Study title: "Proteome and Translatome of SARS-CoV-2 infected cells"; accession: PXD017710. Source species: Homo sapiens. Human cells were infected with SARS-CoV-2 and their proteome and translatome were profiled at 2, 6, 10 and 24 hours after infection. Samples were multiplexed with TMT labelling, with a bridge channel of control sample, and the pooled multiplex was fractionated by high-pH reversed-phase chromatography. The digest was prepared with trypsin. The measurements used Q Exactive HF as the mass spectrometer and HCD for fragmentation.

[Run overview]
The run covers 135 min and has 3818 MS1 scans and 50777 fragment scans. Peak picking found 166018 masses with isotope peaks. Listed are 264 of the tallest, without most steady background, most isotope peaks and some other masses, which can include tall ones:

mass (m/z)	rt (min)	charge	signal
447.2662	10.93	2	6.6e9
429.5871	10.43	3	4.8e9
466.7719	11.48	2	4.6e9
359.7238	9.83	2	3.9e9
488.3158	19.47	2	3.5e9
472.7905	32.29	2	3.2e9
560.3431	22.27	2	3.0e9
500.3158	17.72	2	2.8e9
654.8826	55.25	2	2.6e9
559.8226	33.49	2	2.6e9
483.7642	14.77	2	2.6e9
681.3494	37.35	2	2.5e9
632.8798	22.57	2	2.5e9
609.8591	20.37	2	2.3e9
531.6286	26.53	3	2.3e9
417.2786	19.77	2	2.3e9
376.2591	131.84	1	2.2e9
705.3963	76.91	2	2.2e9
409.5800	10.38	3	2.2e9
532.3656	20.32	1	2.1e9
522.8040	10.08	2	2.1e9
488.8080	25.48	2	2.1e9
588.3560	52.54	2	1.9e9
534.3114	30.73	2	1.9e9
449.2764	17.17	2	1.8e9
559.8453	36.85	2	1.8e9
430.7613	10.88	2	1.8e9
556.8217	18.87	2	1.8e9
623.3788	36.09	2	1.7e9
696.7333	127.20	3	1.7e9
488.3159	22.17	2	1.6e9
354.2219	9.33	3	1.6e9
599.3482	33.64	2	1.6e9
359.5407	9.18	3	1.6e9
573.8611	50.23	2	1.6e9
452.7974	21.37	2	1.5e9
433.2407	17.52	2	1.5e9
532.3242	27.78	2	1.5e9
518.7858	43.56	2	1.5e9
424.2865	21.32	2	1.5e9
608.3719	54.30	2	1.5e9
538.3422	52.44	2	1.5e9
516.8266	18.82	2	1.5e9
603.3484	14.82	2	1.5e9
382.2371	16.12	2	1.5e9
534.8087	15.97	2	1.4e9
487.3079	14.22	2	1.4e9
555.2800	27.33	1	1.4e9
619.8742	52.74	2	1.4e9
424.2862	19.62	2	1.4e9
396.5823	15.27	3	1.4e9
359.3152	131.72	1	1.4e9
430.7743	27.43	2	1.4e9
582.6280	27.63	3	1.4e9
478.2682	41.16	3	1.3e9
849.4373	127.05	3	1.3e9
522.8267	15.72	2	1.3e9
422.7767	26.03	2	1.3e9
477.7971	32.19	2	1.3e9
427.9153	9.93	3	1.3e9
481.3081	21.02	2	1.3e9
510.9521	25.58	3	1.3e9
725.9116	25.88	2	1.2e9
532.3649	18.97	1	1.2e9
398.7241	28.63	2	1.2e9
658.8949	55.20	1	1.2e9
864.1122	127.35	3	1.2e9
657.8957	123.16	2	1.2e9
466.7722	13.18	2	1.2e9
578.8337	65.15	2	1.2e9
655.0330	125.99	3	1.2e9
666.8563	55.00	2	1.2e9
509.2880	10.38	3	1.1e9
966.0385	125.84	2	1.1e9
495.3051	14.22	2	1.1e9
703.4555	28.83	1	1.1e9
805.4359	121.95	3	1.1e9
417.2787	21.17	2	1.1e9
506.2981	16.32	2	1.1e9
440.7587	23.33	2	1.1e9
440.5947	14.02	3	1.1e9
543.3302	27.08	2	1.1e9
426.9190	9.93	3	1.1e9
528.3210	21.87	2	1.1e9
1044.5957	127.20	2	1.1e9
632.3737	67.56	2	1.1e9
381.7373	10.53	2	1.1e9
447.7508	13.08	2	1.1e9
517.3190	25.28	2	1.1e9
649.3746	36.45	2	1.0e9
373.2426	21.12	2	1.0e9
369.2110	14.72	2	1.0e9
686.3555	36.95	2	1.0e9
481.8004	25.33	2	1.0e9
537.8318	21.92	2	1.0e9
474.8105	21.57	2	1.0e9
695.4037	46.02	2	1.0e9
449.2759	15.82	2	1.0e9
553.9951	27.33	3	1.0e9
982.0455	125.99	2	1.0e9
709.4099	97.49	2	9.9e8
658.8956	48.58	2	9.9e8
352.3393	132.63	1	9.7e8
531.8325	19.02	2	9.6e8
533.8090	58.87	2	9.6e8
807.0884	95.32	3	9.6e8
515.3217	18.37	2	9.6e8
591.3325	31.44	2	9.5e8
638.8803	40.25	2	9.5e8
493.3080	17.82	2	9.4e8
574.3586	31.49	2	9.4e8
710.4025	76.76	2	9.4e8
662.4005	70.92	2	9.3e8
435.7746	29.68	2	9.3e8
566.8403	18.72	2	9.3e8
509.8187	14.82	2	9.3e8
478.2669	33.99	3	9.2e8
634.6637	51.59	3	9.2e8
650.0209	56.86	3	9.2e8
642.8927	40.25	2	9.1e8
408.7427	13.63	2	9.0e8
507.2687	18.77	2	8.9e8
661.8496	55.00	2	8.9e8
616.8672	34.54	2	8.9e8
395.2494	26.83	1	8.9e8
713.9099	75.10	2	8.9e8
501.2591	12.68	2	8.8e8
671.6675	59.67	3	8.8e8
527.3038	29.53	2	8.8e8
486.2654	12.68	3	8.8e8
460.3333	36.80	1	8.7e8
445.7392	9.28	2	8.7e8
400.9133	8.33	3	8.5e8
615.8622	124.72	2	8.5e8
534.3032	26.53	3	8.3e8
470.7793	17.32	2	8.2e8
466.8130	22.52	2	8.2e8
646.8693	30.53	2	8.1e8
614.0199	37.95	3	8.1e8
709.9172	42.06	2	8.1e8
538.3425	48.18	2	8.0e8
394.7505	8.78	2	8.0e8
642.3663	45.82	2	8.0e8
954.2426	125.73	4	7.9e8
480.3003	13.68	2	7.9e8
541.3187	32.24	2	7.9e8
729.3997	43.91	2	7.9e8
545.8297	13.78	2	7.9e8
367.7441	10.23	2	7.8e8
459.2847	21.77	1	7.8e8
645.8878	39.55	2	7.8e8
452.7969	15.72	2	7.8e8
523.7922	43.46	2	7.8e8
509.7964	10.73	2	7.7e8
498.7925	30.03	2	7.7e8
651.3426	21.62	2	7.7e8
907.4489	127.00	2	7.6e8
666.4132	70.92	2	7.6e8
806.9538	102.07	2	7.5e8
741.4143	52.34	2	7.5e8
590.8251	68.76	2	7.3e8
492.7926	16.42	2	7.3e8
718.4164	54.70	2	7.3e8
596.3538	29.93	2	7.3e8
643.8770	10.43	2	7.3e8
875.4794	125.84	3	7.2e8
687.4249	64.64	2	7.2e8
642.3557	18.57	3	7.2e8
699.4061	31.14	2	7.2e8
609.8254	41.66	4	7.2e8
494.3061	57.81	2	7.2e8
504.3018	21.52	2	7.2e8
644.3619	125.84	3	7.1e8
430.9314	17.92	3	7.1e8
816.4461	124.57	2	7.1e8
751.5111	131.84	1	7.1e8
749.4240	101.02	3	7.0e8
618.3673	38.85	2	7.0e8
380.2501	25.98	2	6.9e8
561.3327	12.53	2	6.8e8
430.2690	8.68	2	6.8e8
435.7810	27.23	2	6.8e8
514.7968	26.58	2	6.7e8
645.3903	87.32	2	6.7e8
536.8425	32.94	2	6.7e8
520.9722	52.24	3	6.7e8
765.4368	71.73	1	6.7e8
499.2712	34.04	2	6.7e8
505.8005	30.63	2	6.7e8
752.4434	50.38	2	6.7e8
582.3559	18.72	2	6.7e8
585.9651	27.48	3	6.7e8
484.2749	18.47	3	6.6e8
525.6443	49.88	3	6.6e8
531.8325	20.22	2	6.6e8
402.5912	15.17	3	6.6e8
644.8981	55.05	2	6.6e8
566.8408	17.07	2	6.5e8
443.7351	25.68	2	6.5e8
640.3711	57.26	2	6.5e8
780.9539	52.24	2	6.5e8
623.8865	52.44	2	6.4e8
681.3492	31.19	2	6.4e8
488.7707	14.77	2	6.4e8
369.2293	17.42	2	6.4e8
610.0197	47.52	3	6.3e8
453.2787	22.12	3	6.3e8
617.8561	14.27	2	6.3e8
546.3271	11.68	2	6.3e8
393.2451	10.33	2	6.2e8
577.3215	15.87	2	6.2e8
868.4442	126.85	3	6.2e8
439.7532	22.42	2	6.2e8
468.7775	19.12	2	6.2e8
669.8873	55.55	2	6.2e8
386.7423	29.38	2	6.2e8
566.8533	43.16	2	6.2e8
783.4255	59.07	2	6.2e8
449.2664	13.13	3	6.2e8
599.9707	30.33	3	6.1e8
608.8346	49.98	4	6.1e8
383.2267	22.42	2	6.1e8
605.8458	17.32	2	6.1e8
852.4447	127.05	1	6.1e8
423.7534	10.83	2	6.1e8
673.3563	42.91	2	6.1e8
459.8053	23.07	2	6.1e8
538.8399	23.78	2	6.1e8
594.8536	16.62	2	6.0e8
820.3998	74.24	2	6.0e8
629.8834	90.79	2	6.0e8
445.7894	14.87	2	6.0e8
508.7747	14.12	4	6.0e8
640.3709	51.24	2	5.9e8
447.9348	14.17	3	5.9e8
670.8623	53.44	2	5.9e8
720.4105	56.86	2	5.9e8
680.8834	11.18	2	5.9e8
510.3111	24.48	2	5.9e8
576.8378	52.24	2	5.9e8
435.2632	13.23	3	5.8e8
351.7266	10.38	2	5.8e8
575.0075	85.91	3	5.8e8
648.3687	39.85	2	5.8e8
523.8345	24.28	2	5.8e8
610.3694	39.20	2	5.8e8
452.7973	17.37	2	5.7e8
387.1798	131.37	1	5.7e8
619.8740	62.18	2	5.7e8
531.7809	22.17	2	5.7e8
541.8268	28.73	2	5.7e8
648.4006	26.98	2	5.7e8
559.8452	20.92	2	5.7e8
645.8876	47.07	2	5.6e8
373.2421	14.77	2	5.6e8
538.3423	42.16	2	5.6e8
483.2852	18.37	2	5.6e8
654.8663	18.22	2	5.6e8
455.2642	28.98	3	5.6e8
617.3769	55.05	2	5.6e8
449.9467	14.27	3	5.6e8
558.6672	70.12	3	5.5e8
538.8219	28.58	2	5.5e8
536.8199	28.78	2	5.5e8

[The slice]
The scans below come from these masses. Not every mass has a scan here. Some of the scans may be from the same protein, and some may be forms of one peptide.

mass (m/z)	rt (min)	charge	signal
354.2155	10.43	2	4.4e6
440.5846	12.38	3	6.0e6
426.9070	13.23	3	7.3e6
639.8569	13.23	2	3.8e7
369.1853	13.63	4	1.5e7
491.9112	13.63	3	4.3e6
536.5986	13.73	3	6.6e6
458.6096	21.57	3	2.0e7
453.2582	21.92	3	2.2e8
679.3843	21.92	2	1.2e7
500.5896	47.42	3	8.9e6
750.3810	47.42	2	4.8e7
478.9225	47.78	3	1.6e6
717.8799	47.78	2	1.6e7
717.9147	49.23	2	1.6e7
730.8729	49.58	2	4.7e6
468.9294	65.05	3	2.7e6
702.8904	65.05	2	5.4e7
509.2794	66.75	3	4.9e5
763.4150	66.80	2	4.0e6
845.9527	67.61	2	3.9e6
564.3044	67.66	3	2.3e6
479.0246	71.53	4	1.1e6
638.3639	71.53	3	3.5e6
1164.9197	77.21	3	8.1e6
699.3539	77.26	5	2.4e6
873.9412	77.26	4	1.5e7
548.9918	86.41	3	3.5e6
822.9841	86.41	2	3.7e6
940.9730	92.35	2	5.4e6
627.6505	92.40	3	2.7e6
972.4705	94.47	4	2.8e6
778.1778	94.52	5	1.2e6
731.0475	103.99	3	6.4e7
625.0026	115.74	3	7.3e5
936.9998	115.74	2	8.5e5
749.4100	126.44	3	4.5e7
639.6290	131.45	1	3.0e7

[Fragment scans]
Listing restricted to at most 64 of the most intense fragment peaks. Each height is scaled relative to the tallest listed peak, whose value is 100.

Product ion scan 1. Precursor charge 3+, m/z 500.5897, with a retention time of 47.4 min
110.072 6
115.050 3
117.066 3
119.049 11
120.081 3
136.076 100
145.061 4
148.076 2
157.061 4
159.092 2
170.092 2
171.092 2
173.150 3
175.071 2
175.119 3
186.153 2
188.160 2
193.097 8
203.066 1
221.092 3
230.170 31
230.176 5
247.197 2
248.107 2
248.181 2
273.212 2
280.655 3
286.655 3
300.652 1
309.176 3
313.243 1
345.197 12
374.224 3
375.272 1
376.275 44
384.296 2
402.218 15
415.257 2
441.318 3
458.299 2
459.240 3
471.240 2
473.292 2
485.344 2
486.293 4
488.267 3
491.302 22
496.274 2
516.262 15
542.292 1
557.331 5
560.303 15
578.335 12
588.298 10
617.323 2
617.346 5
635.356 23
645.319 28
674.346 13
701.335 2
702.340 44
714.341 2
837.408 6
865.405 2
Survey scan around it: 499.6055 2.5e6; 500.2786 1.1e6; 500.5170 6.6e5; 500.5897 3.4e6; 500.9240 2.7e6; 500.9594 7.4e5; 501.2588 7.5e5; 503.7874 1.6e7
Interpreted peaks:
136.08 → imm(Y)
376.28 → y1
702.34 → b5
230.17 → intact tag
645.32 → b4
635.36 → y4
491.30 → y2
560.30 → a3
402.22 → b2
674.35 → a5
345.20 → b1
578.34 → y3
588.30 → b3
193.10 → int. GY-CO
837.41 → a6
617.35 → y4-H2O
145.06 → int. GS
117.07 → int. GS-CO
309.18 → y4-H2O++
221.09 → int. GY
374.22 → a2
115.05 → int. GG
159.09 → imm(W)
473.29 → y2-H2O
617.32 → a4
175.07 → int. SD-CO
865.41 → b6
203.07 → int. SD
Top candidate: [+229.1629]-DGWGGYGSDK[+229.1629] - 0.99
From: Scaffold attachment factor B1 (SAFB, Q15424) (or a close relative)

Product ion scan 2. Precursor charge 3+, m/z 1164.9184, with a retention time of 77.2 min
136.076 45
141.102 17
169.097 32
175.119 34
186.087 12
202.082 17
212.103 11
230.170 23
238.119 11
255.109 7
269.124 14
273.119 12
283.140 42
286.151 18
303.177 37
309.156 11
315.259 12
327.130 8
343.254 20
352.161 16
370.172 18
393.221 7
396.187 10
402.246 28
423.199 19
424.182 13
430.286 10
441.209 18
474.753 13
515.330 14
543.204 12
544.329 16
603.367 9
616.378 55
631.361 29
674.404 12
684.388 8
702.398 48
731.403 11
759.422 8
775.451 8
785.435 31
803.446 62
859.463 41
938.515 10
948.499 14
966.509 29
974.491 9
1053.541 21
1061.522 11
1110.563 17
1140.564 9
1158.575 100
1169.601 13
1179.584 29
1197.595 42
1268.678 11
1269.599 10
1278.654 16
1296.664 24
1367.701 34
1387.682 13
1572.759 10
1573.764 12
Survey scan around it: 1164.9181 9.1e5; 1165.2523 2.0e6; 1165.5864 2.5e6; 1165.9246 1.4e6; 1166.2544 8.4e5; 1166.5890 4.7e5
Interpreted peaks:
1158.58 → y10
803.45 → b6
616.38 → y5
702.40 → b5
136.08 → imm(Y)
283.14 → int. PAN
1197.60 → b10
859.46 → y7
303.18 → y2
175.12 → y1
1367.70 → b12
169.10 → int. AP
785.44 → b6-H2O
1179.58 → b10-H2O
631.36 → b4
966.51 → b7
402.25 → y3
1296.66 → b11
230.17 → intact tag
1053.54 → b8
343.25 → b1
370.17 → int. PANS
286.15 → y2-NH3
441.21 → int. PANSA
202.08 → int. SN
141.10 → int. AP-CO
1110.56 → b9
1278.65 → b11-H2O
544.33 → b3
515.33 → y4
948.50 → b7-H2O
1387.68 → y12
1169.60 → a10
1573.76 → y14 M+1
674.40 → a5
273.12 → int. NSA
543.20 → int. PSDQD
186.09 → int. AN
315.26 → a1
731.40 → y6
1061.52 → y9
938.52 → a7
430.29 → b2
1572.76 → y14
1269.60 → y11-NH3
603.37 → a4
974.49 → y8
1140.56 → y10-H2O
775.45 → a6
684.39 → b5-H2O
255.11 → int. NSA-H2O
Top candidate: [+229.1629]-ISNSATYSGSVAPANSALGQTQPSDQDTLVQR - 0.99
From: PDZ and LIM domain protein 5 (PDLIM5, Q96HC4)

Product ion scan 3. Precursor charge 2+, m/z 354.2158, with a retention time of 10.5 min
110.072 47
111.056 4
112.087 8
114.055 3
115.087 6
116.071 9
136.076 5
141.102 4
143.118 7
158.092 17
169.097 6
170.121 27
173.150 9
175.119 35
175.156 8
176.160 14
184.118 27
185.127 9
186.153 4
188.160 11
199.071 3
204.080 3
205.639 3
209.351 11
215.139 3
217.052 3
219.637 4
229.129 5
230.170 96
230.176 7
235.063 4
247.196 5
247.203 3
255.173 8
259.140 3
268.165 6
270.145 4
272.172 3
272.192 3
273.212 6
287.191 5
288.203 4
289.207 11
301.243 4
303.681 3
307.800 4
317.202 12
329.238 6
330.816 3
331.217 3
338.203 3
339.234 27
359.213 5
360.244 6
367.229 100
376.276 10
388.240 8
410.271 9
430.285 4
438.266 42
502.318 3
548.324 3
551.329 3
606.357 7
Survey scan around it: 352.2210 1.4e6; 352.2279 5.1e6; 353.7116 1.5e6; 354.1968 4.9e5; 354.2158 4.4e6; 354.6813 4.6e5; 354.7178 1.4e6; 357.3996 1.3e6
Interpreted peaks: no ion series assigned
Top candidate: none found

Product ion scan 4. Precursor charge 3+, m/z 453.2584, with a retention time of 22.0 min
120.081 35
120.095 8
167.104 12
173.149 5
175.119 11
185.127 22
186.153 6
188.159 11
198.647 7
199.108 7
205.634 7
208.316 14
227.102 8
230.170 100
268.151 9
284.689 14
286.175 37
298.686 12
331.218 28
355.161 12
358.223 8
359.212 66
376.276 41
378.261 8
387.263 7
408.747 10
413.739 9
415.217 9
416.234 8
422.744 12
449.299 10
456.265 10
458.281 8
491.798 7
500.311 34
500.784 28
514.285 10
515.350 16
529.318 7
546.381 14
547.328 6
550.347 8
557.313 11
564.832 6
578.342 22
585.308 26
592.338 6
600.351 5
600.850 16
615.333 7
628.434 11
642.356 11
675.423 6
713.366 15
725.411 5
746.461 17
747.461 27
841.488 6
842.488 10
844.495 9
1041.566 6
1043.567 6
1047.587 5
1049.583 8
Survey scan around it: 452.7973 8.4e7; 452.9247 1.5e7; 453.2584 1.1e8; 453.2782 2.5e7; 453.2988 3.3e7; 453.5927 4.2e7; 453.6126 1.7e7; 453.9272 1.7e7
Interpreted peaks:
230.17 → intact tag
359.21 → b1
331.22 → y2
515.35 → y4
628.43 → y5
175.12 → y1
456.27 → b2
592.34 → b8++
Top candidate: [+229.1629]-EPC[+57.0215]NLALRR - 0.98
From: Tyrosine-protein kinase TXK (TXK, P42681)

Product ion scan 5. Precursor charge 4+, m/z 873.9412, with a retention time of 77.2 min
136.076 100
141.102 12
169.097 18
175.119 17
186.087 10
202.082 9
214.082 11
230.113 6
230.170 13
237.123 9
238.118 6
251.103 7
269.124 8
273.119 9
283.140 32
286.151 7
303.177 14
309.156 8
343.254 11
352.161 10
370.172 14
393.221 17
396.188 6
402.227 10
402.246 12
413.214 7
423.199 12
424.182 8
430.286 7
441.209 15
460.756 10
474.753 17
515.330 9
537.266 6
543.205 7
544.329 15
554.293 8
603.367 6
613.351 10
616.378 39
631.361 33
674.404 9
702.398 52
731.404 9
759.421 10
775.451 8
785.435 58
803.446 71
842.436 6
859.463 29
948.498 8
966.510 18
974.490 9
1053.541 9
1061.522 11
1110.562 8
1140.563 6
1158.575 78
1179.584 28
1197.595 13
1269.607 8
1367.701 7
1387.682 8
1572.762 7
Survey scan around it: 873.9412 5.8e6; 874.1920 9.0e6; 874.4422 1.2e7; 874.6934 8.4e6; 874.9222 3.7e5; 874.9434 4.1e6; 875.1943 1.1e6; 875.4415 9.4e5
The same neutral mass as scan 2, in a different charge state and at about the same time. Shared peaks include that scan's y5, y6, y7, y8, y9, y10, y12 and y14.
Interpreted peaks:
136.08 → imm(Y)
1158.58 → y10
803.45 → b6
785.44 → b6-H2O
702.40 → b5
616.38 → y5
631.36 → b4
283.14 → int. PAN
859.46 → y7
1179.58 → b10-H2O
169.10 → int. AP
966.51 → b7
175.12 → y1
441.21 → int. PANSA
544.33 → b3
370.17 → int. PANS
303.18 → y2
1197.60 → b10
230.17 → intact tag
141.10 → int. AP-CO
402.25 → y3
1061.52 → y9
343.25 → b1
613.35 → b4-H2O
186.09 → int. AN
273.12 → int. NSA
674.40 → a5
202.08 → int. SN
974.49 → y8
731.40 → y6
1053.54 → b8
515.33 → y4
1387.68 → y12
948.50 → b7-H2O
775.45 → a6
1269.61 → y11-NH3
1110.56 → b9
554.29 → int. PANSAL
1367.70 → b12
543.21 → int. PSDQD
1572.76 → y14
430.29 → b2
251.10 → int. YS
286.15 → y2-NH3
603.37 → a4
230.11 → int. QT
842.44 → y7-NH3
1140.56 → y10-H2O
Top candidate: [+229.1629]-ISNSATYSGSVAPANSALGQTQPSDQDTLVQR - 0.99
From: PDZ and LIM domain protein 5 (PDLIM5, Q96HC4)

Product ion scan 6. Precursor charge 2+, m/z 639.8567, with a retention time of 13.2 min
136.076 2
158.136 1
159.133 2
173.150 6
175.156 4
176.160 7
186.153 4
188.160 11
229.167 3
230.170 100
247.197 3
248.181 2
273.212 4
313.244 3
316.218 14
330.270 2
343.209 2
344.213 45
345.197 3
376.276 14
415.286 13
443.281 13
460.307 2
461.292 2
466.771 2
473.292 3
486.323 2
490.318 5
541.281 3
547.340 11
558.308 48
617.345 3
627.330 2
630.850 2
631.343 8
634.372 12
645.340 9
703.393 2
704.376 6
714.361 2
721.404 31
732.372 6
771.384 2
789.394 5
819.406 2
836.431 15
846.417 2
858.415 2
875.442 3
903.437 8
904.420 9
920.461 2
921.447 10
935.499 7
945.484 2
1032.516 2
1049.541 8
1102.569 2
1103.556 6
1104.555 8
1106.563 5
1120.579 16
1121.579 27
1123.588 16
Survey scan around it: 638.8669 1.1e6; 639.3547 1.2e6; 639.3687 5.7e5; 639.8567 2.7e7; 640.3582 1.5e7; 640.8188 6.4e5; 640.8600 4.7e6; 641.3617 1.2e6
Interpreted peaks:
230.17 → intact tag
558.31 → b3
344.21 → b1
721.40 → y5
836.43 → y6
376.28 → y1
316.22 → a1
443.28 → b2
415.29 → a2
634.37 → y4
547.34 → y3
645.34 → b4
903.44 → b7
631.34 → parent-NH3++
935.50 → y7
732.37 → b5
704.38 → y5-NH3
789.39 → b6
490.32 → y2
617.35 → y4-NH3
473.29 → y2-NH3
875.44 → a7
541.28 → b3-NH3
771.38 → b6-H2O
627.33 → b4-H2O
819.41 → y6-NH3
630.85 → parent-H2O++
703.39 → y5-H2O
714.36 → b5-H2O
Top candidate: [+229.1629]-NVDSSGNK[+229.1629] - 0.99
From: Scaffold attachment factor B1 (SAFB, Q15424)

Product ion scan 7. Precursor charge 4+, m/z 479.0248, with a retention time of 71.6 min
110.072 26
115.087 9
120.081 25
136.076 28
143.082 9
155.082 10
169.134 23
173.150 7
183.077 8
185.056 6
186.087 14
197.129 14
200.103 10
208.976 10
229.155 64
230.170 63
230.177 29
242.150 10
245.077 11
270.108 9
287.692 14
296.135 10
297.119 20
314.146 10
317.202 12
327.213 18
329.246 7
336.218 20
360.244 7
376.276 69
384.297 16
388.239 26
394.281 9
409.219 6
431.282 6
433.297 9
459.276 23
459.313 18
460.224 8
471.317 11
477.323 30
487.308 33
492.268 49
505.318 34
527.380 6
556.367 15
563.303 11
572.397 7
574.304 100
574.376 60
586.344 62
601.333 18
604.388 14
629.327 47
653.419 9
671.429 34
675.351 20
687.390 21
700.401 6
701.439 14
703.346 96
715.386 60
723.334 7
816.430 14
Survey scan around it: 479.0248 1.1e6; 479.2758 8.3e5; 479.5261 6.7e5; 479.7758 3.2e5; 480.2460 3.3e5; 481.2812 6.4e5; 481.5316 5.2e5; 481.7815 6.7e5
Interpreted peaks:
574.30 → b4
703.35 → b5
376.28 → y1
230.17 → intact tag
574.38 → y3
671.43 → y4
477.32 → y2
388.24 → b2
459.28 → b3
336.22 → y4++
675.35 → a5
327.21 → y4-H2O++
459.31 → y2-H2O
556.37 → y3-H2O
287.69 → y3++
816.43 → b6
317.20 → b1
314.15 → int. QAN
653.42 → y4-H2O
360.24 → a2
431.28 → a3
Top candidate: [+229.1629]-SAADELQANLPPTK[+229.1629] - 0.99
From: Peroxisomal trans-2-enoyl-CoA reductase (PECR, Q9BY49)

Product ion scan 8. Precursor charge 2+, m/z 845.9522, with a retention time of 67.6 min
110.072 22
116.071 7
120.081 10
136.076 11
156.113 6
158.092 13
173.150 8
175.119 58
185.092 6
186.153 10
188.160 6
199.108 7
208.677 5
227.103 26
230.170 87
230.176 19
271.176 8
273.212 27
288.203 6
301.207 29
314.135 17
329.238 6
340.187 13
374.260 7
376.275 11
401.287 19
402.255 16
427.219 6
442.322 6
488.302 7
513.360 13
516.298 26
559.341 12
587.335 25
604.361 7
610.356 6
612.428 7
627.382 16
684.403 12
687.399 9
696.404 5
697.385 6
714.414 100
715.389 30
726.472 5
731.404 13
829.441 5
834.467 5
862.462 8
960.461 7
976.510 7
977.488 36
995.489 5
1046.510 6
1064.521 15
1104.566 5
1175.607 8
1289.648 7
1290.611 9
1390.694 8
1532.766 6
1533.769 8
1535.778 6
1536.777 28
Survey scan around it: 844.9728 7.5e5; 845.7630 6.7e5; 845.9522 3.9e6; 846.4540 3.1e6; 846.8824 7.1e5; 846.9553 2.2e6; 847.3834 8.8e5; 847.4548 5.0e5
Interpreted peaks:
714.41 → y6
230.17 → intact tag
175.12 → y1
977.49 → b7
715.39 → b5
301.21 → b1
273.21 → a1
516.30 → b3
227.10 → int. PE
587.34 → b4
401.29 → y3
314.14 → int. SPE
402.26 → b2
627.38 → y5
1064.52 → b8
158.09 → y1-NH3
340.19 → int. PEI
559.34 → a4
120.08 → imm(F)
687.40 → a5
1290.61 → b10
271.18 → y2-NH3
1390.69 → y12
862.46 → b6
1175.61 → y10
374.26 → a2
960.46 → b7-NH3
1289.65 → y11
976.51 → y8
488.30 → a3
199.11 → int. PE-CO
1046.51 → b8-H2O
185.09 → int. SP
288.20 → y2
697.39 → b5-H2O
427.22 → int. SPEI
610.36 → y5-NH3
829.44 → y7
1104.57 → y9
834.47 → a6
696.40 → y6-H2O
Top candidate: [+229.1629]-ATNAQFDSPEILR - 0.99
From: Gamma-tubulin complex component 3 (TUBGCP3, Q96CW5)

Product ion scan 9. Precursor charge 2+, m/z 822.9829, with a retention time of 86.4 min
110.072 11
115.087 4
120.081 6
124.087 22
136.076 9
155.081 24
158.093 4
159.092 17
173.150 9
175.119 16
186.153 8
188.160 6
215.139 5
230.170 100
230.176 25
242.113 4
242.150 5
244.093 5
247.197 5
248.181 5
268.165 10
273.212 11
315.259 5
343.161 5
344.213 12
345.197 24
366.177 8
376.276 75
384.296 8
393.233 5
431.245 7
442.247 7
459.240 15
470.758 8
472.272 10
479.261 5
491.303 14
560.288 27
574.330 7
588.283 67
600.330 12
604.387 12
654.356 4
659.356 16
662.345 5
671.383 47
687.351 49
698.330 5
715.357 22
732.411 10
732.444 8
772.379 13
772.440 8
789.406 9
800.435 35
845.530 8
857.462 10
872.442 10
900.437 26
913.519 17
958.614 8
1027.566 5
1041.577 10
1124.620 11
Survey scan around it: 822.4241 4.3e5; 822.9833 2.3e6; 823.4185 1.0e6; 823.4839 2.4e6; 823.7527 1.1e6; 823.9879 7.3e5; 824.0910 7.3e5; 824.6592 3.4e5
Interpreted peaks:
230.17 → intact tag
376.28 → y1
588.28 → b3
687.35 → b4
800.44 → b5
560.29 → a3
345.20 → b1
913.52 → b6
659.36 → a4
459.24 → b2
491.30 → y2
604.39 → y3
1041.58 → b7
958.61 → y6
732.44 → y4
772.44 → a5
845.53 → y5
431.25 → a2
343.16 → int. NEV
Top candidate: [+229.1629]-DNEVLLQIDK[+229.1629] - 0.99
From: TBC1 domain family member 13 (TBC1D13, Q9NVG8)
Probably co-isolated: [+229.1629]-NQQDGQLEDSPGLWPGAGTIR, 3+, precursor 823.42. Ions: y1 175.12, b2 472.27, y6 574.33, b3 600.33, y7 671.38, b4 715.36, b5 772.38, y8 857.46, b6 900.44, y10 1027.57, y11 1124.62

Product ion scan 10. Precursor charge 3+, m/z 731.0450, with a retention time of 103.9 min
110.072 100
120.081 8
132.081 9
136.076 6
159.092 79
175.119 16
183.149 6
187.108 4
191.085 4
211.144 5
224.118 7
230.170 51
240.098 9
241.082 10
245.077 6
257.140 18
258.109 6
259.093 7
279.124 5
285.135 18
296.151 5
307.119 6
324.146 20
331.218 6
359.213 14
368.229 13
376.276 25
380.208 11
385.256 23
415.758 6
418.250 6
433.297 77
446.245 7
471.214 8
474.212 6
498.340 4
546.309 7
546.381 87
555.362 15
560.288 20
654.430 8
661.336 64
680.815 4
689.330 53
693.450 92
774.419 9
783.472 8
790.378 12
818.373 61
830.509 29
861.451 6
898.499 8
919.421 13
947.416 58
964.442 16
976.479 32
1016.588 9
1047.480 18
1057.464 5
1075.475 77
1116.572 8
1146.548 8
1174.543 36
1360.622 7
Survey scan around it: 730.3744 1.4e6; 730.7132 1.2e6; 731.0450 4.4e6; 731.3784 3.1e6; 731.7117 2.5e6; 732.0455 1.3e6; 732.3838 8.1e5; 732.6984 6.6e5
Interpreted peaks:
661.34 → b4
230.17 → intact tag
976.48 → b7
385.26 → y3
175.12 → y1
555.36 → y5
368.23 → y3-NH3
774.42 → b5
654.43 → y6
1116.57 → y10
898.50 → y8
783.47 → y7
546.31 → b3
861.45 → b6
418.25 → b2
498.34 → y4
Top candidate: [+229.1629]-STQDLSDVSMDEVGIPLR - 0.99
From: Sorbin and SH3 domain-containing protein 1 (SORBS1, Q9BX66)
Probably co-isolated: [+229.1629]-ESNEEEQVWHFLGK[+229.1629], 3+, precursor 730.71. Ions: y1 376.28, y2 433.30, b2 446.25, y3 546.38, b3 560.29, b4 689.33, y4 693.45, b5 818.37, y5 830.51, b6 947.42, y6 1016.59, b7 1075.48, b8 1174.54, b9 1360.62

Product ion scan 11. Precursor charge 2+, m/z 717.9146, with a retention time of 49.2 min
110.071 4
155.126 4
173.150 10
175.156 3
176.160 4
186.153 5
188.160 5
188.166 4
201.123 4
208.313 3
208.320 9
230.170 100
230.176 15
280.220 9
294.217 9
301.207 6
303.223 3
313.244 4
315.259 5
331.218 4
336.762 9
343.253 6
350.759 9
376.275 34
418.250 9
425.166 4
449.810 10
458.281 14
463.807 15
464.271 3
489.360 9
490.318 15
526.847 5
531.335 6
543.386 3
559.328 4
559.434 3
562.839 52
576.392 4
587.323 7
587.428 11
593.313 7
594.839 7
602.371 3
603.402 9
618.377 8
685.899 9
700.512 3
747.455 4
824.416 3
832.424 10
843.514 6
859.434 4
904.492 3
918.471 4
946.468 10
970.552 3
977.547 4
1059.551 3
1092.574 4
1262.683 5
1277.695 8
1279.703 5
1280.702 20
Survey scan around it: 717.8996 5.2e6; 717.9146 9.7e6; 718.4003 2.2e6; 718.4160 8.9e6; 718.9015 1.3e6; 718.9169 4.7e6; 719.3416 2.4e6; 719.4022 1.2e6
Interpreted peaks:
230.17 → intact tag
376.28 → y1
458.28 → b2
946.47 → b7
489.36 → y2
587.32 → b3
343.25 → b1
315.26 → a1
918.47 → a7
977.55 → y7
859.43 → b6
1092.57 → y8
576.39 → y3
747.46 → y5
559.33 → a3
1059.55 → b8
Top candidate: [+229.1629]-LDETGNSLK[+229.1629] - 0.99
From: DNA topoisomerase 2-alpha (TOP2A, P11388)

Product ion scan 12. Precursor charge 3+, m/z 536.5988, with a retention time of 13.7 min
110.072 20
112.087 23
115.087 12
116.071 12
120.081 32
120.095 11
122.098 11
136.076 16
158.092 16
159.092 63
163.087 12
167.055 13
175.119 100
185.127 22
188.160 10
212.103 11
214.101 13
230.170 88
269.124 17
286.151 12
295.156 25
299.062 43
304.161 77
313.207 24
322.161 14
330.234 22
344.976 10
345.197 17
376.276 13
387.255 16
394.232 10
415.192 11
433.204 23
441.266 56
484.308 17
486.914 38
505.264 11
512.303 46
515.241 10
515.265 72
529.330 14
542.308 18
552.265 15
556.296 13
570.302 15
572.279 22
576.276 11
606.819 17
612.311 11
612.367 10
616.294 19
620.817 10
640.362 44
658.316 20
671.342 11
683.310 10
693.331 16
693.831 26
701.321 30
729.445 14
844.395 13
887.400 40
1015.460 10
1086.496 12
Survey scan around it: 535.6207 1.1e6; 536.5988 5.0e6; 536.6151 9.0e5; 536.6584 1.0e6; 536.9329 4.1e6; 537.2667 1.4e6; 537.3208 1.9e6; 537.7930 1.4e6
Interpreted peaks:
175.12 → y1
230.17 → intact tag
304.16 → y2
515.27 → parent-CH4SO+++
159.09 → imm(W)
441.27 → b2-CH4SO
512.30 → b3-CH4SO
640.36 → b4-CH4SO
887.40 → y6-NH3
701.32 → y5-NH3
295.16 → y4++
112.09 → imm(R-NH3)
433.20 → y3
572.28 → y4-NH3
616.29 → y9++
158.09 → y1-NH3
552.27 → y8++
1086.50 → y8-NH3
286.15 → y2-H2O
415.19 → y3-H2O
505.26 → b2
1015.46 → y7-NH3
Top candidate: [+229.1629]-M[+15.9949]QAQWEREER - 0.99
From: Scaffold attachment factor B1 (SAFB, Q15424)

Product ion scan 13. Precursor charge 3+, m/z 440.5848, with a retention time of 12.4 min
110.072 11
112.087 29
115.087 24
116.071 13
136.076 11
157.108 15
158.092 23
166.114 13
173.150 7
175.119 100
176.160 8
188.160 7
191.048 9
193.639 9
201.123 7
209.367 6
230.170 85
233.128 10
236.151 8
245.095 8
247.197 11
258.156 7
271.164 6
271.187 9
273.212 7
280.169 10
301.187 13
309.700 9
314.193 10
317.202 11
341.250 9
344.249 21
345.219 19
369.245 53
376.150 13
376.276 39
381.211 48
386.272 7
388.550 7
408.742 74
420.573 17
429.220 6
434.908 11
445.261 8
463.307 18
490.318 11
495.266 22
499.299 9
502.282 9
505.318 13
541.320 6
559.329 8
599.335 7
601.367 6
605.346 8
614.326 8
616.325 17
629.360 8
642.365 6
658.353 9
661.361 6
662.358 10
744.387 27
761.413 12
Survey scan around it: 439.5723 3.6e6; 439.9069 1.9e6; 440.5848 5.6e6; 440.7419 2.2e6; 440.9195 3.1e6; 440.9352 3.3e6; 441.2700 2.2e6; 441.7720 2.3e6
Interpreted peaks:
175.12 → y1
230.17 → intact tag
381.21 → b4++
112.09 → imm(R-NH3)
744.39 → b4-NH3
158.09 → y1-NH3
495.27 → b6++
157.11 → y1-H2O
166.11 → y2++
376.15 → int. PYD
761.41 → b4
136.08 → imm(Y)
434.91 → parent-NH3+++
314.19 → y2-NH3
280.17 → y4++
193.64 → b1++
559.33 → y4
629.36 → b3-NH3
386.27 → b1
429.22 → y3-NH3
271.16 → y4-H2O++
541.32 → y4-H2O
Top candidate: [+229.1629]-RPYDLDRR - 0.98
From: Scaffold attachment factor B1 (SAFB, Q15424) (or a close relative)

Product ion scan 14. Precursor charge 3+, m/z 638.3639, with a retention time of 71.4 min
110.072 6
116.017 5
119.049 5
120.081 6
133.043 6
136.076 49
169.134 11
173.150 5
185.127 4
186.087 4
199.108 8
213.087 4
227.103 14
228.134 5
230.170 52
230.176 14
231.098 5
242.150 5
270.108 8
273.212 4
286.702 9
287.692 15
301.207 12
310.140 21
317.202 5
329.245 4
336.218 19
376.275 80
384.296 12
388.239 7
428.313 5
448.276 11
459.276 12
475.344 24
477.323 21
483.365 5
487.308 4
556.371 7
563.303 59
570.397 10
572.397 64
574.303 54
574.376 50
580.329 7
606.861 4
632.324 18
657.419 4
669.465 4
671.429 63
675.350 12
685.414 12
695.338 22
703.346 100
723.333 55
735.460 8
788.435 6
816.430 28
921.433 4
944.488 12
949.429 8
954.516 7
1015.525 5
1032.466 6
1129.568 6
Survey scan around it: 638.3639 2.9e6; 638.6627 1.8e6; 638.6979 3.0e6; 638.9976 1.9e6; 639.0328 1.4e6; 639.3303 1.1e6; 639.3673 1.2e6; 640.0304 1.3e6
Same neutral mass as scan 7, in a different charge state and at about the same time. The peaks in common include scan 7's b5, b6, y1, y2, y3, y3++, y4 and y4++.
Interpreted peaks:
703.35 → b5
376.28 → y1
671.43 → y4
574.30 → b4
230.17 → intact tag
574.38 → y3
816.43 → b6
477.32 → y2
336.22 → y4++
287.69 → y3++
459.28 → b3
944.49 → b7
675.35 → a5
199.11 → int. PT
556.37 → y3-H2O
388.24 → b2
788.44 → a6
1129.57 → b9
317.20 → b1
242.15 → int. LQ
1015.53 → b8
228.13 → int. NL
186.09 → int. AN
Top candidate: [+229.1629]-SAADELQANLPPTK[+229.1629] - 0.99
From: Peroxisomal trans-2-enoyl-CoA reductase (PECR, Q9BY49)
Probably co-isolated: [+229.1629]-AFDC[+57.0215]PETEYPVK[+229.1629], 3+, precursor 638.66. Ions: b2 448.28, y2 475.34, b3 563.30, y3 572.40, b4 723.33, y4 735.46, b6 949.43

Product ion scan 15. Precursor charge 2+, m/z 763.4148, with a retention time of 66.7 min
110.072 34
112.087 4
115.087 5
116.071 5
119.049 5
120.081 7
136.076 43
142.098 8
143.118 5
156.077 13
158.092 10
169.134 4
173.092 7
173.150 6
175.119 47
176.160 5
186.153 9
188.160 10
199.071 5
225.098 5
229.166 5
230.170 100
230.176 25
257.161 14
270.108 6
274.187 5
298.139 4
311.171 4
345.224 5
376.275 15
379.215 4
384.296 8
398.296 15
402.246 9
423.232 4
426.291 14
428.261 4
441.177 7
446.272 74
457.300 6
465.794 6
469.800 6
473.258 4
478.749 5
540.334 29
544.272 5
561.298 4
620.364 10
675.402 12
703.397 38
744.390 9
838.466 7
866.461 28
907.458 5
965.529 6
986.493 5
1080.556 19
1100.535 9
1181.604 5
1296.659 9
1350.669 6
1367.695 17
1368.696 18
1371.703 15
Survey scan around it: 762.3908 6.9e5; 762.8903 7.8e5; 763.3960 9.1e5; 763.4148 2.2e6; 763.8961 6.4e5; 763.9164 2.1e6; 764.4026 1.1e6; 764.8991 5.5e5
Interpreted peaks:
230.17 → intact tag
446.27 → y4
175.12 → y1
136.08 → imm(Y)
703.40 → b4
540.33 → b3
866.46 → b5
1080.56 → b7
398.30 → a2
257.16 → y2-NH3
426.29 → b2
675.40 → a4
158.09 → y1-NH3
1100.54 → y9
838.47 → a5
441.18 → int. NYY
173.09 → int. TA
965.53 → b6
986.49 → y8
1181.60 → b8
345.22 → y3
274.19 → y2
544.27 → y5-NH3
561.30 → y5
428.26 → y4-H2O
112.09 → imm(R-NH3)
Top candidate: [+229.1629]-PVNYYVDTAVR - 0.99
From: Small ribosomal subunit protein uS3 (RPS3, P23396)

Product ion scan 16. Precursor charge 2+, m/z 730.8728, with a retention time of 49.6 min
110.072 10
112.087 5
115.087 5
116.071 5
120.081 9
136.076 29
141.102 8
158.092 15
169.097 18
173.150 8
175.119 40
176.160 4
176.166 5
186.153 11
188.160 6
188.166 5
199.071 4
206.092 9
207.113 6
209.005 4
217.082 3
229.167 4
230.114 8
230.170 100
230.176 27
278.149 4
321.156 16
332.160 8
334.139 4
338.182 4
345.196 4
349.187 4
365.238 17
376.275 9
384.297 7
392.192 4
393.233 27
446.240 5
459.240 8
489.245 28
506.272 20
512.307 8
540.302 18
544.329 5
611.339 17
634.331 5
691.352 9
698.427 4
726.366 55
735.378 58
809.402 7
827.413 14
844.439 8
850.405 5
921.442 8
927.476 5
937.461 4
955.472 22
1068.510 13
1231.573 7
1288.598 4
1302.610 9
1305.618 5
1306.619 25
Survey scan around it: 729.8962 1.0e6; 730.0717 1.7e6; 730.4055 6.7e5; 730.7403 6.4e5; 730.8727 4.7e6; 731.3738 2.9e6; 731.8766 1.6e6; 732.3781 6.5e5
Interpreted peaks:
230.17 → intact tag
735.38 → y6
726.37 → b4
175.12 → y1
136.08 → imm(Y)
489.25 → y4-NH3
393.23 → b1
955.47 → b6
506.27 → y4
169.10 → int. PA
540.30 → b2
611.34 → b3
365.24 → a1
321.16 → y2-NH3
158.09 → y1-NH3
827.41 → b5
1068.51 → y9
120.08 → imm(F)
332.16 → int. PAY
141.10 → int. PA-CO
230.11 → int. TQ
921.44 → y8
512.31 → a2
809.40 → b5-H2O
927.48 → a6
112.09 → imm(R-NH3)
634.33 → y5
850.41 → y7
937.46 → b6-H2O
334.14 → int. FAD
199.07 → int. DT-H2O
338.18 → y2
392.19 → y3-NH3
217.08 → int. DT
Top candidate: [+229.1629]-YFADTQPAYR - 0.99
From: Volume-regulated anion channel subunit LRRC8A (LRRC8A, Q8IWT6)

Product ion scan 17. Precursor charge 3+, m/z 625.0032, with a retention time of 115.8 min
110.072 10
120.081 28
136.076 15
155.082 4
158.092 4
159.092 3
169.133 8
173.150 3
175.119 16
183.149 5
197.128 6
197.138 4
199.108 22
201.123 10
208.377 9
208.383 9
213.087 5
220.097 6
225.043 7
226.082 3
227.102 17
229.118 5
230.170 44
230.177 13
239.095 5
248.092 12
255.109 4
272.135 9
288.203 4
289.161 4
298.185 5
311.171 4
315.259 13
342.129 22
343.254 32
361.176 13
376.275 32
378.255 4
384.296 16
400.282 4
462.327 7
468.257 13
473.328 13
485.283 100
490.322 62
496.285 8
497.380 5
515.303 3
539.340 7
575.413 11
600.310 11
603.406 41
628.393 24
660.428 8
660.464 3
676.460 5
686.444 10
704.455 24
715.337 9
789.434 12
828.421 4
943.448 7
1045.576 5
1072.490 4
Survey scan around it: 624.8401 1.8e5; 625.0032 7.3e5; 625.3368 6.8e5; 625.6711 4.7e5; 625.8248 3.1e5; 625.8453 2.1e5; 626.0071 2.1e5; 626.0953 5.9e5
Interpreted peaks:
485.28 → y4
490.32 → b2
230.17 → intact tag
603.41 → b3
343.25 → b1
120.08 → imm(F)
704.46 → b4
342.13 → int. PED
199.11 → int. TP
227.10 → int. PE
175.12 → y1
315.26 → a1
468.26 → y4-NH3
575.41 → a3
600.31 → y5
686.44 → b4-H2O
201.12 → int. DL-CO
715.34 → y6
272.14 → y2-NH3
169.13 → int. PV-CO
462.33 → a2
943.45 → y8
197.13 → int. PV
676.46 → a4
213.09 → int. DP
229.12 → int. DL
1045.58 → b7
158.09 → y1-NH3
311.17 → int. PVN
289.16 → y2
1072.49 → y9
828.42 → y7
Top candidate: [+229.1629]-LFLTPEDLDDPVNR - 0.99
From: Pseudouridylate synthase PUS7L (PUS7L, Q9H0K6)

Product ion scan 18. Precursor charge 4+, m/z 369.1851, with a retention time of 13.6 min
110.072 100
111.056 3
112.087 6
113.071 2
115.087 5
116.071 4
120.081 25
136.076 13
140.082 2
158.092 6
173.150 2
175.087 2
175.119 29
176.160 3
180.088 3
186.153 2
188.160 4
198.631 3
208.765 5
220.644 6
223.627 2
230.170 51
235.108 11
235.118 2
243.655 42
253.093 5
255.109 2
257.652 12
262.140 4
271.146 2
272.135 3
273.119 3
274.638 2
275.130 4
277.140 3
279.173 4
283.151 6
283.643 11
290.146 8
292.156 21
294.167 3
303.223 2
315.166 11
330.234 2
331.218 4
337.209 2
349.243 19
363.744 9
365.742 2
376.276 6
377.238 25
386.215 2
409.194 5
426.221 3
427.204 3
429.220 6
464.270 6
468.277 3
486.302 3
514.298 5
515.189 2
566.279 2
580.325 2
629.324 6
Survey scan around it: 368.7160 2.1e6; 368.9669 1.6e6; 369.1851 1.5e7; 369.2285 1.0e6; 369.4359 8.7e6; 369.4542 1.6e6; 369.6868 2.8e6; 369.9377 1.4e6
Interpreted peaks:
110.07 → imm(H)
230.17 → intact tag
175.12 → y1
120.08 → imm(F)
377.24 → b1
292.16 → y4++
349.24 → a1
257.65 → b2++
315.17 → b3++
283.64 → y4-NH3++
290.15 → y2
429.22 → y3-NH3
629.32 → b3
283.15 → y4-H2O++
158.09 → y1-NH3
112.09 → imm(R-NH3)
409.19 → int. DHR
514.30 → b2
253.09 → int. HD
275.13 → y8++++
273.12 → y2-NH3
272.14 → y2-H2O
294.17 → int. HR
486.30 → a2
566.28 → y4-NH3
515.19 → int. HDFD
223.63 → y3++
Top candidate: [+229.1629]-FHDFDHRDR - 0.99
From: Scaffold attachment factor B1 (SAFB, Q15424) (or a close relative)

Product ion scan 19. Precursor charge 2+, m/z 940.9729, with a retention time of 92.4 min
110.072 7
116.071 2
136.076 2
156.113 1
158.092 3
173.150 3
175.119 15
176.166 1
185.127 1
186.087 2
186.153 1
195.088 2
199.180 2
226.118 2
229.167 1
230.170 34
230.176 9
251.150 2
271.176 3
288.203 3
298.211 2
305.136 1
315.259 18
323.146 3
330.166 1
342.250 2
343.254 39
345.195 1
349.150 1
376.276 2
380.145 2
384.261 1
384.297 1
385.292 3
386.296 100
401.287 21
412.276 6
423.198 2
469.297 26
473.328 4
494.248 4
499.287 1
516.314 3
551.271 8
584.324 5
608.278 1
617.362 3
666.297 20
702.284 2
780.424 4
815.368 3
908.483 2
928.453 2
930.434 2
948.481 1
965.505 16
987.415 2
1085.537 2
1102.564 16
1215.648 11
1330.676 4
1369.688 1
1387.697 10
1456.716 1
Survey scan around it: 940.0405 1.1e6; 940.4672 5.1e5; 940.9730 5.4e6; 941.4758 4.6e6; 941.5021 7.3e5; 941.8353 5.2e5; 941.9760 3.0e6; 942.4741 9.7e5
Interpreted peaks:
343.25 → b1
230.17 → intact tag
401.29 → y3
666.30 → b4
315.26 → a1
965.51 → y8
1102.56 → y9
175.12 → y1
1215.65 → y10
1387.70 → y12
551.27 → b3
110.07 → imm(H)
780.42 → y6
494.25 → b2
1330.68 → y11
617.36 → y5
288.20 → y2
516.31 → y4
158.09 → y1-NH3
271.18 → y2-NH3
323.15 → int. HGQ
136.08 → imm(Y)
186.09 → int. GQ
195.09 → int. HG
380.15 → int. YTD
1085.54 → y9-NH3
251.15 → int. IH
908.48 → y7
423.20 → int. GDIH
499.29 → y4-NH3
330.17 → int. TDL
384.26 → y3-NH3
349.15 → int. GQY
1369.69 → y12-H2O
948.48 → y8-NH3
Top candidate: [+229.1629]-IC[+47.9847]GDIHGQYTDLLR - 0.90
From: Serine/threonine-protein phosphatase PP1-beta catalytic subunit (PPP1CB, P62140)

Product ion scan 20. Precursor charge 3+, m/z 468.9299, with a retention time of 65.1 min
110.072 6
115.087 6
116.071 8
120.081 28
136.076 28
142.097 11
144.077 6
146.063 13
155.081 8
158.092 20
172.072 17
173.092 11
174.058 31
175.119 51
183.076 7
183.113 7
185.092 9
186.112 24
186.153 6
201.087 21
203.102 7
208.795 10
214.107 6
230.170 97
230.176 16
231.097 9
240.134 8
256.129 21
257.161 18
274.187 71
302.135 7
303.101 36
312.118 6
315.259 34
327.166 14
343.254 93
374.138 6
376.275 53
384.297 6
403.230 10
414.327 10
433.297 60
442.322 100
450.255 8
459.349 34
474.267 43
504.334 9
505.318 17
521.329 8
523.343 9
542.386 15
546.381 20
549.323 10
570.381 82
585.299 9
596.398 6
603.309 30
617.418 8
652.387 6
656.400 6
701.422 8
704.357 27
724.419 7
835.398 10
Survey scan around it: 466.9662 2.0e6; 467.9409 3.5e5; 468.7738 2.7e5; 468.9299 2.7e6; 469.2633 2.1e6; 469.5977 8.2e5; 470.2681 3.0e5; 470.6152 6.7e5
Interpreted peaks:
442.32 → b2
230.17 → intact tag
343.25 → b1
570.38 → b3
274.19 → y2
175.12 → y1
474.27 → y4
315.26 → a1
603.31 → y5
704.36 → y6
201.09 → int. EA
158.09 → y1-NH3
257.16 → y2-NH3
542.39 → a3
173.09 → int. EA-CO
835.40 → y7
403.23 → y3
414.33 → a2
231.10 → int. TE
585.30 → y5-H2O
701.42 → b4
183.08 → int. EA-H2O
302.14 → int. TEA
203.10 → int. TE-CO
Top candidate: [+229.1629]-IVQMTEAEVR - 0.99
From: Serine/threonine-protein phosphatase PP1-beta catalytic subunit (PPP1CB, P62140)

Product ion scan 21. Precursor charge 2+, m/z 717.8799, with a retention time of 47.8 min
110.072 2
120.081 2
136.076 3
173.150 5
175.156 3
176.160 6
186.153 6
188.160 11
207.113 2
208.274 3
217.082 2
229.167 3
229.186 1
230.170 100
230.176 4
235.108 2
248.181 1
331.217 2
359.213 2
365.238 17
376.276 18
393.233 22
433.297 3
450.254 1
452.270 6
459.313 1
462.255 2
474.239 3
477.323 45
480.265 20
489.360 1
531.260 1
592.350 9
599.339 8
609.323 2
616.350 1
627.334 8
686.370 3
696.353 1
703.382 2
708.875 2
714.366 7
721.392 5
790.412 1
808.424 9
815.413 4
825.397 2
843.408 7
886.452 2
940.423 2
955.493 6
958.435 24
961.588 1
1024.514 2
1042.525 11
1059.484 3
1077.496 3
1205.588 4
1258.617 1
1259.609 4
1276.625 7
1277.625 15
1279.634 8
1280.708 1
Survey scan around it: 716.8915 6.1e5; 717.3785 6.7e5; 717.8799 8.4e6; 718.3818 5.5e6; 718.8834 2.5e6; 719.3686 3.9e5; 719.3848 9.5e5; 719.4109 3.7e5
Interpreted peaks:
230.17 → intact tag
477.32 → y2
958.44 → b6
393.23 → b1
480.27 → b2
376.28 → y1
365.24 → a1
1042.53 → y7
592.35 → y3
808.42 → y5
627.33 → b3
599.34 → a3
714.37 → b4
843.41 → b5
452.27 → a2
955.49 → y6
721.39 → y4
815.41 → a5
136.08 → imm(Y)
686.37 → a4
1059.48 → b7
207.11 → int. SF-CO
462.26 → b2-H2O
609.32 → b3-H2O
1024.51 → y7-H2O
940.42 → b6-H2O
217.08 → int. SE
703.38 → y4-H2O
825.40 → b5-H2O
235.11 → int. SF
120.08 → imm(F)
708.88 → parent-H2O++
696.35 → b4-H2O
790.41 → y5-H2O
459.31 → y2-H2O
Top candidate: [+229.1629]-YSFSEDTK[+229.1629] - 0.99
From: Sorbin and SH3 domain-containing protein 1 (SORBS1, Q9BX66)

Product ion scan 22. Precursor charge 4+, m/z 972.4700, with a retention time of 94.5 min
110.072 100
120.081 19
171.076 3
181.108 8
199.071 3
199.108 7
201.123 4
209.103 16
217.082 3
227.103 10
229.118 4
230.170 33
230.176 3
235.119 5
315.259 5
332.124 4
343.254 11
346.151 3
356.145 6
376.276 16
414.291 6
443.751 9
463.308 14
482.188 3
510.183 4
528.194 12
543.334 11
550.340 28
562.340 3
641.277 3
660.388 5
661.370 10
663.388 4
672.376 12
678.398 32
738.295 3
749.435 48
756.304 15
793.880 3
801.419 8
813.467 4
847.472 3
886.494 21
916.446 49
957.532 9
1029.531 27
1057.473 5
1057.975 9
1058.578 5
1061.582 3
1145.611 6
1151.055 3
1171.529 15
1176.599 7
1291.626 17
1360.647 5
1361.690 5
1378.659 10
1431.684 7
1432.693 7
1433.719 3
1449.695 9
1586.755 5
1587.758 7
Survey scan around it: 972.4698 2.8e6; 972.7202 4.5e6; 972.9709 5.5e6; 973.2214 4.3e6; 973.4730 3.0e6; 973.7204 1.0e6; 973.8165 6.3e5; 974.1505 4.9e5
Interpreted peaks:
110.07 → imm(H)
916.45 → b6
749.44 → y5
230.17 → intact tag
678.40 → y4
550.34 → y3
1029.53 → b7
886.49 → y6
120.08 → imm(F)
1291.63 → b9
209.10 → int. AH
376.28 → y1
1171.53 → b19++
463.31 → y2
528.19 → int. PEEGD
672.38 → b4
543.33 → b3
343.25 → b1
1378.66 → b10
661.37 → y4-NH3
227.10 → int. PE
1449.70 → b11
443.75 → y6++
1057.98 → b17++ M+1
957.53 → y7
181.11 → int. AH-CO
801.42 → b5
1432.69 → b11-H2O M+1
1431.68 → b11-H2O
1176.60 → b8
199.11 → int. PE-CO
1587.76 → b12 M+1
414.29 → b2
356.15 → int. PEE
1145.61 → y9
1586.76 → b12
235.12 → int. HP
1057.47 → b17++
315.26 → a1
660.39 → y4-H2O
1360.65 → b10-H2O
1361.69 → y11
1058.58 → y8
229.12 → int. DL
201.12 → int. DL-CO
217.08 → int. SE
641.28 → int. PEEGDL
793.88 → b12++
199.07 → int. SE-H2O
1151.06 → y20++
Top candidate: [+229.1629]-LAEEEDLFDSAHPEEGDLDLASESTAHAQSSK[+229.1629] - 0.99
From: Scaffold attachment factor B1 (SAFB, Q15424) (or a close relative)
Probably co-isolated: [+229.1629]-VIQNEFTVGEEC[+57.0215]ELETM[+15.9949]TGEK[+229.1629], 3+, precursor 973.15. Ions: y3 562.34, y4 663.39, b5 813.47, b7 1061.58

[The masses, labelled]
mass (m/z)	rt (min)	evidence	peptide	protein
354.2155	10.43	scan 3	no label	-
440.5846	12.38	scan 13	[+229.1629]-RPYDLDRR	SAFB (or a close relative)
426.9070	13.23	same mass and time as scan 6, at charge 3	[+229.1629]-NVDSSGNK[+229.1629]	SAFB
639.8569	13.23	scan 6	[+229.1629]-NVDSSGNK[+229.1629]	SAFB
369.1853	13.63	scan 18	[+229.1629]-FHDFDHRDR	SAFB (or a close relative)
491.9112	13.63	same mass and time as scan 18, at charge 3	[+229.1629]-FHDFDHRDR	SAFB (or a close relative)
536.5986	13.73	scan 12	[+229.1629]-M[+15.9949]QAQWEREER	SAFB
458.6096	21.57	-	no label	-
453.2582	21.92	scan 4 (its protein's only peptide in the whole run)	[+229.1629]-EPC[+57.0215]NLALRR	TXK (rests on one peptide)
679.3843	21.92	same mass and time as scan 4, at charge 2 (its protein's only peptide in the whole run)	[+229.1629]-EPC[+57.0215]NLALRR	TXK (rests on one peptide)
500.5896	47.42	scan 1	[+229.1629]-DGWGGYGSDK[+229.1629]	SAFB (or a close relative)
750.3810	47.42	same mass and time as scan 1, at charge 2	[+229.1629]-DGWGGYGSDK[+229.1629]	SAFB (or a close relative)
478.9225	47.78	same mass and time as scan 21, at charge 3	[+229.1629]-YSFSEDTK[+229.1629]	SORBS1
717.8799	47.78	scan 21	[+229.1629]-YSFSEDTK[+229.1629]	SORBS1
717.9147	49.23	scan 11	[+229.1629]-LDETGNSLK[+229.1629]	TOP2A
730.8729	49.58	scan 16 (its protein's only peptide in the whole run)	[+229.1629]-YFADTQPAYR	LRRC8A (rests on one peptide)
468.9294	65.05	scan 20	[+229.1629]-IVQMTEAEVR	PPP1CB
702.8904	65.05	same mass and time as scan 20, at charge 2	[+229.1629]-IVQMTEAEVR	PPP1CB
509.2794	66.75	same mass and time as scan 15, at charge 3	[+229.1629]-PVNYYVDTAVR	RPS3
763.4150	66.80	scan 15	[+229.1629]-PVNYYVDTAVR	RPS3
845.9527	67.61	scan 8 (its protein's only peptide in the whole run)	[+229.1629]-ATNAQFDSPEILR	TUBGCP3 (rests on one peptide)
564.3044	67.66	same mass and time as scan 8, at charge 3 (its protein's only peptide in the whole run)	[+229.1629]-ATNAQFDSPEILR	TUBGCP3 (rests on one peptide)
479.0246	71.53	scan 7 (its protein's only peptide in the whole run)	[+229.1629]-SAADELQANLPPTK[+229.1629]	PECR (rests on one peptide)
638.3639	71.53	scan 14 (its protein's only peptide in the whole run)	[+229.1629]-SAADELQANLPPTK[+229.1629]	PECR (rests on one peptide)
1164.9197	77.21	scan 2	[+229.1629]-ISNSATYSGSVAPANSALGQTQPSDQDTLVQR	PDLIM5
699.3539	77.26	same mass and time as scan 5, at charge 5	[+229.1629]-ISNSATYSGSVAPANSALGQTQPSDQDTLVQR	PDLIM5
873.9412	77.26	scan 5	[+229.1629]-ISNSATYSGSVAPANSALGQTQPSDQDTLVQR	PDLIM5
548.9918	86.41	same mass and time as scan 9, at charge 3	[+229.1629]-DNEVLLQIDK[+229.1629]	TBC1D13
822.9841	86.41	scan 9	[+229.1629]-DNEVLLQIDK[+229.1629]	TBC1D13
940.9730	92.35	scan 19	[+229.1629]-IC[+47.9847]GDIHGQYTDLLR	PPP1CB
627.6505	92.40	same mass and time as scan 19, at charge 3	[+229.1629]-IC[+47.9847]GDIHGQYTDLLR	PPP1CB
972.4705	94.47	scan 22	[+229.1629]-LAEEEDLFDSAHPEEGDLDLASESTAHAQSSK[+229.1629]	SAFB (or a close relative)
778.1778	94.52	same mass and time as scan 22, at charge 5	[+229.1629]-LAEEEDLFDSAHPEEGDLDLASESTAHAQSSK[+229.1629]	SAFB (or a close relative)
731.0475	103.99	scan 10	[+229.1629]-STQDLSDVSMDEVGIPLR	SORBS1
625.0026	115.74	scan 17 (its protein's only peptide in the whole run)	[+229.1629]-LFLTPEDLDDPVNR	PUS7L (rests on one peptide)
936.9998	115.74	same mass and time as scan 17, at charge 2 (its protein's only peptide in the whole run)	[+229.1629]-LFLTPEDLDDPVNR	PUS7L (rests on one peptide)
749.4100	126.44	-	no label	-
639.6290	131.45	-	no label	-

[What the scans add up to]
- Scans 1, 6, 12, 13, 18 and 22: 6 peptides of Scaffold attachment factor B1 (SAFB, Q15424). These scans cover residues 47-54, 254-285, 633-642, 712-719, 746-754 and 796-805 of its 915 residues. 4 of the peptides could also come from a close relative.
- Scans 10 and 21: 2 peptides of Sorbin and SH3 domain-containing protein 1 (SORBS1, Q9BX66). These scans cover residues 369-386 and 464-471 of its 1292 residues.
- Scans 19 and 20: 2 peptides of Serine/threonine-protein phosphatase PP1-beta catalytic subunit (PPP1CB, P62140). These scans cover residues 26-35 and 60-73 of its 327 residues.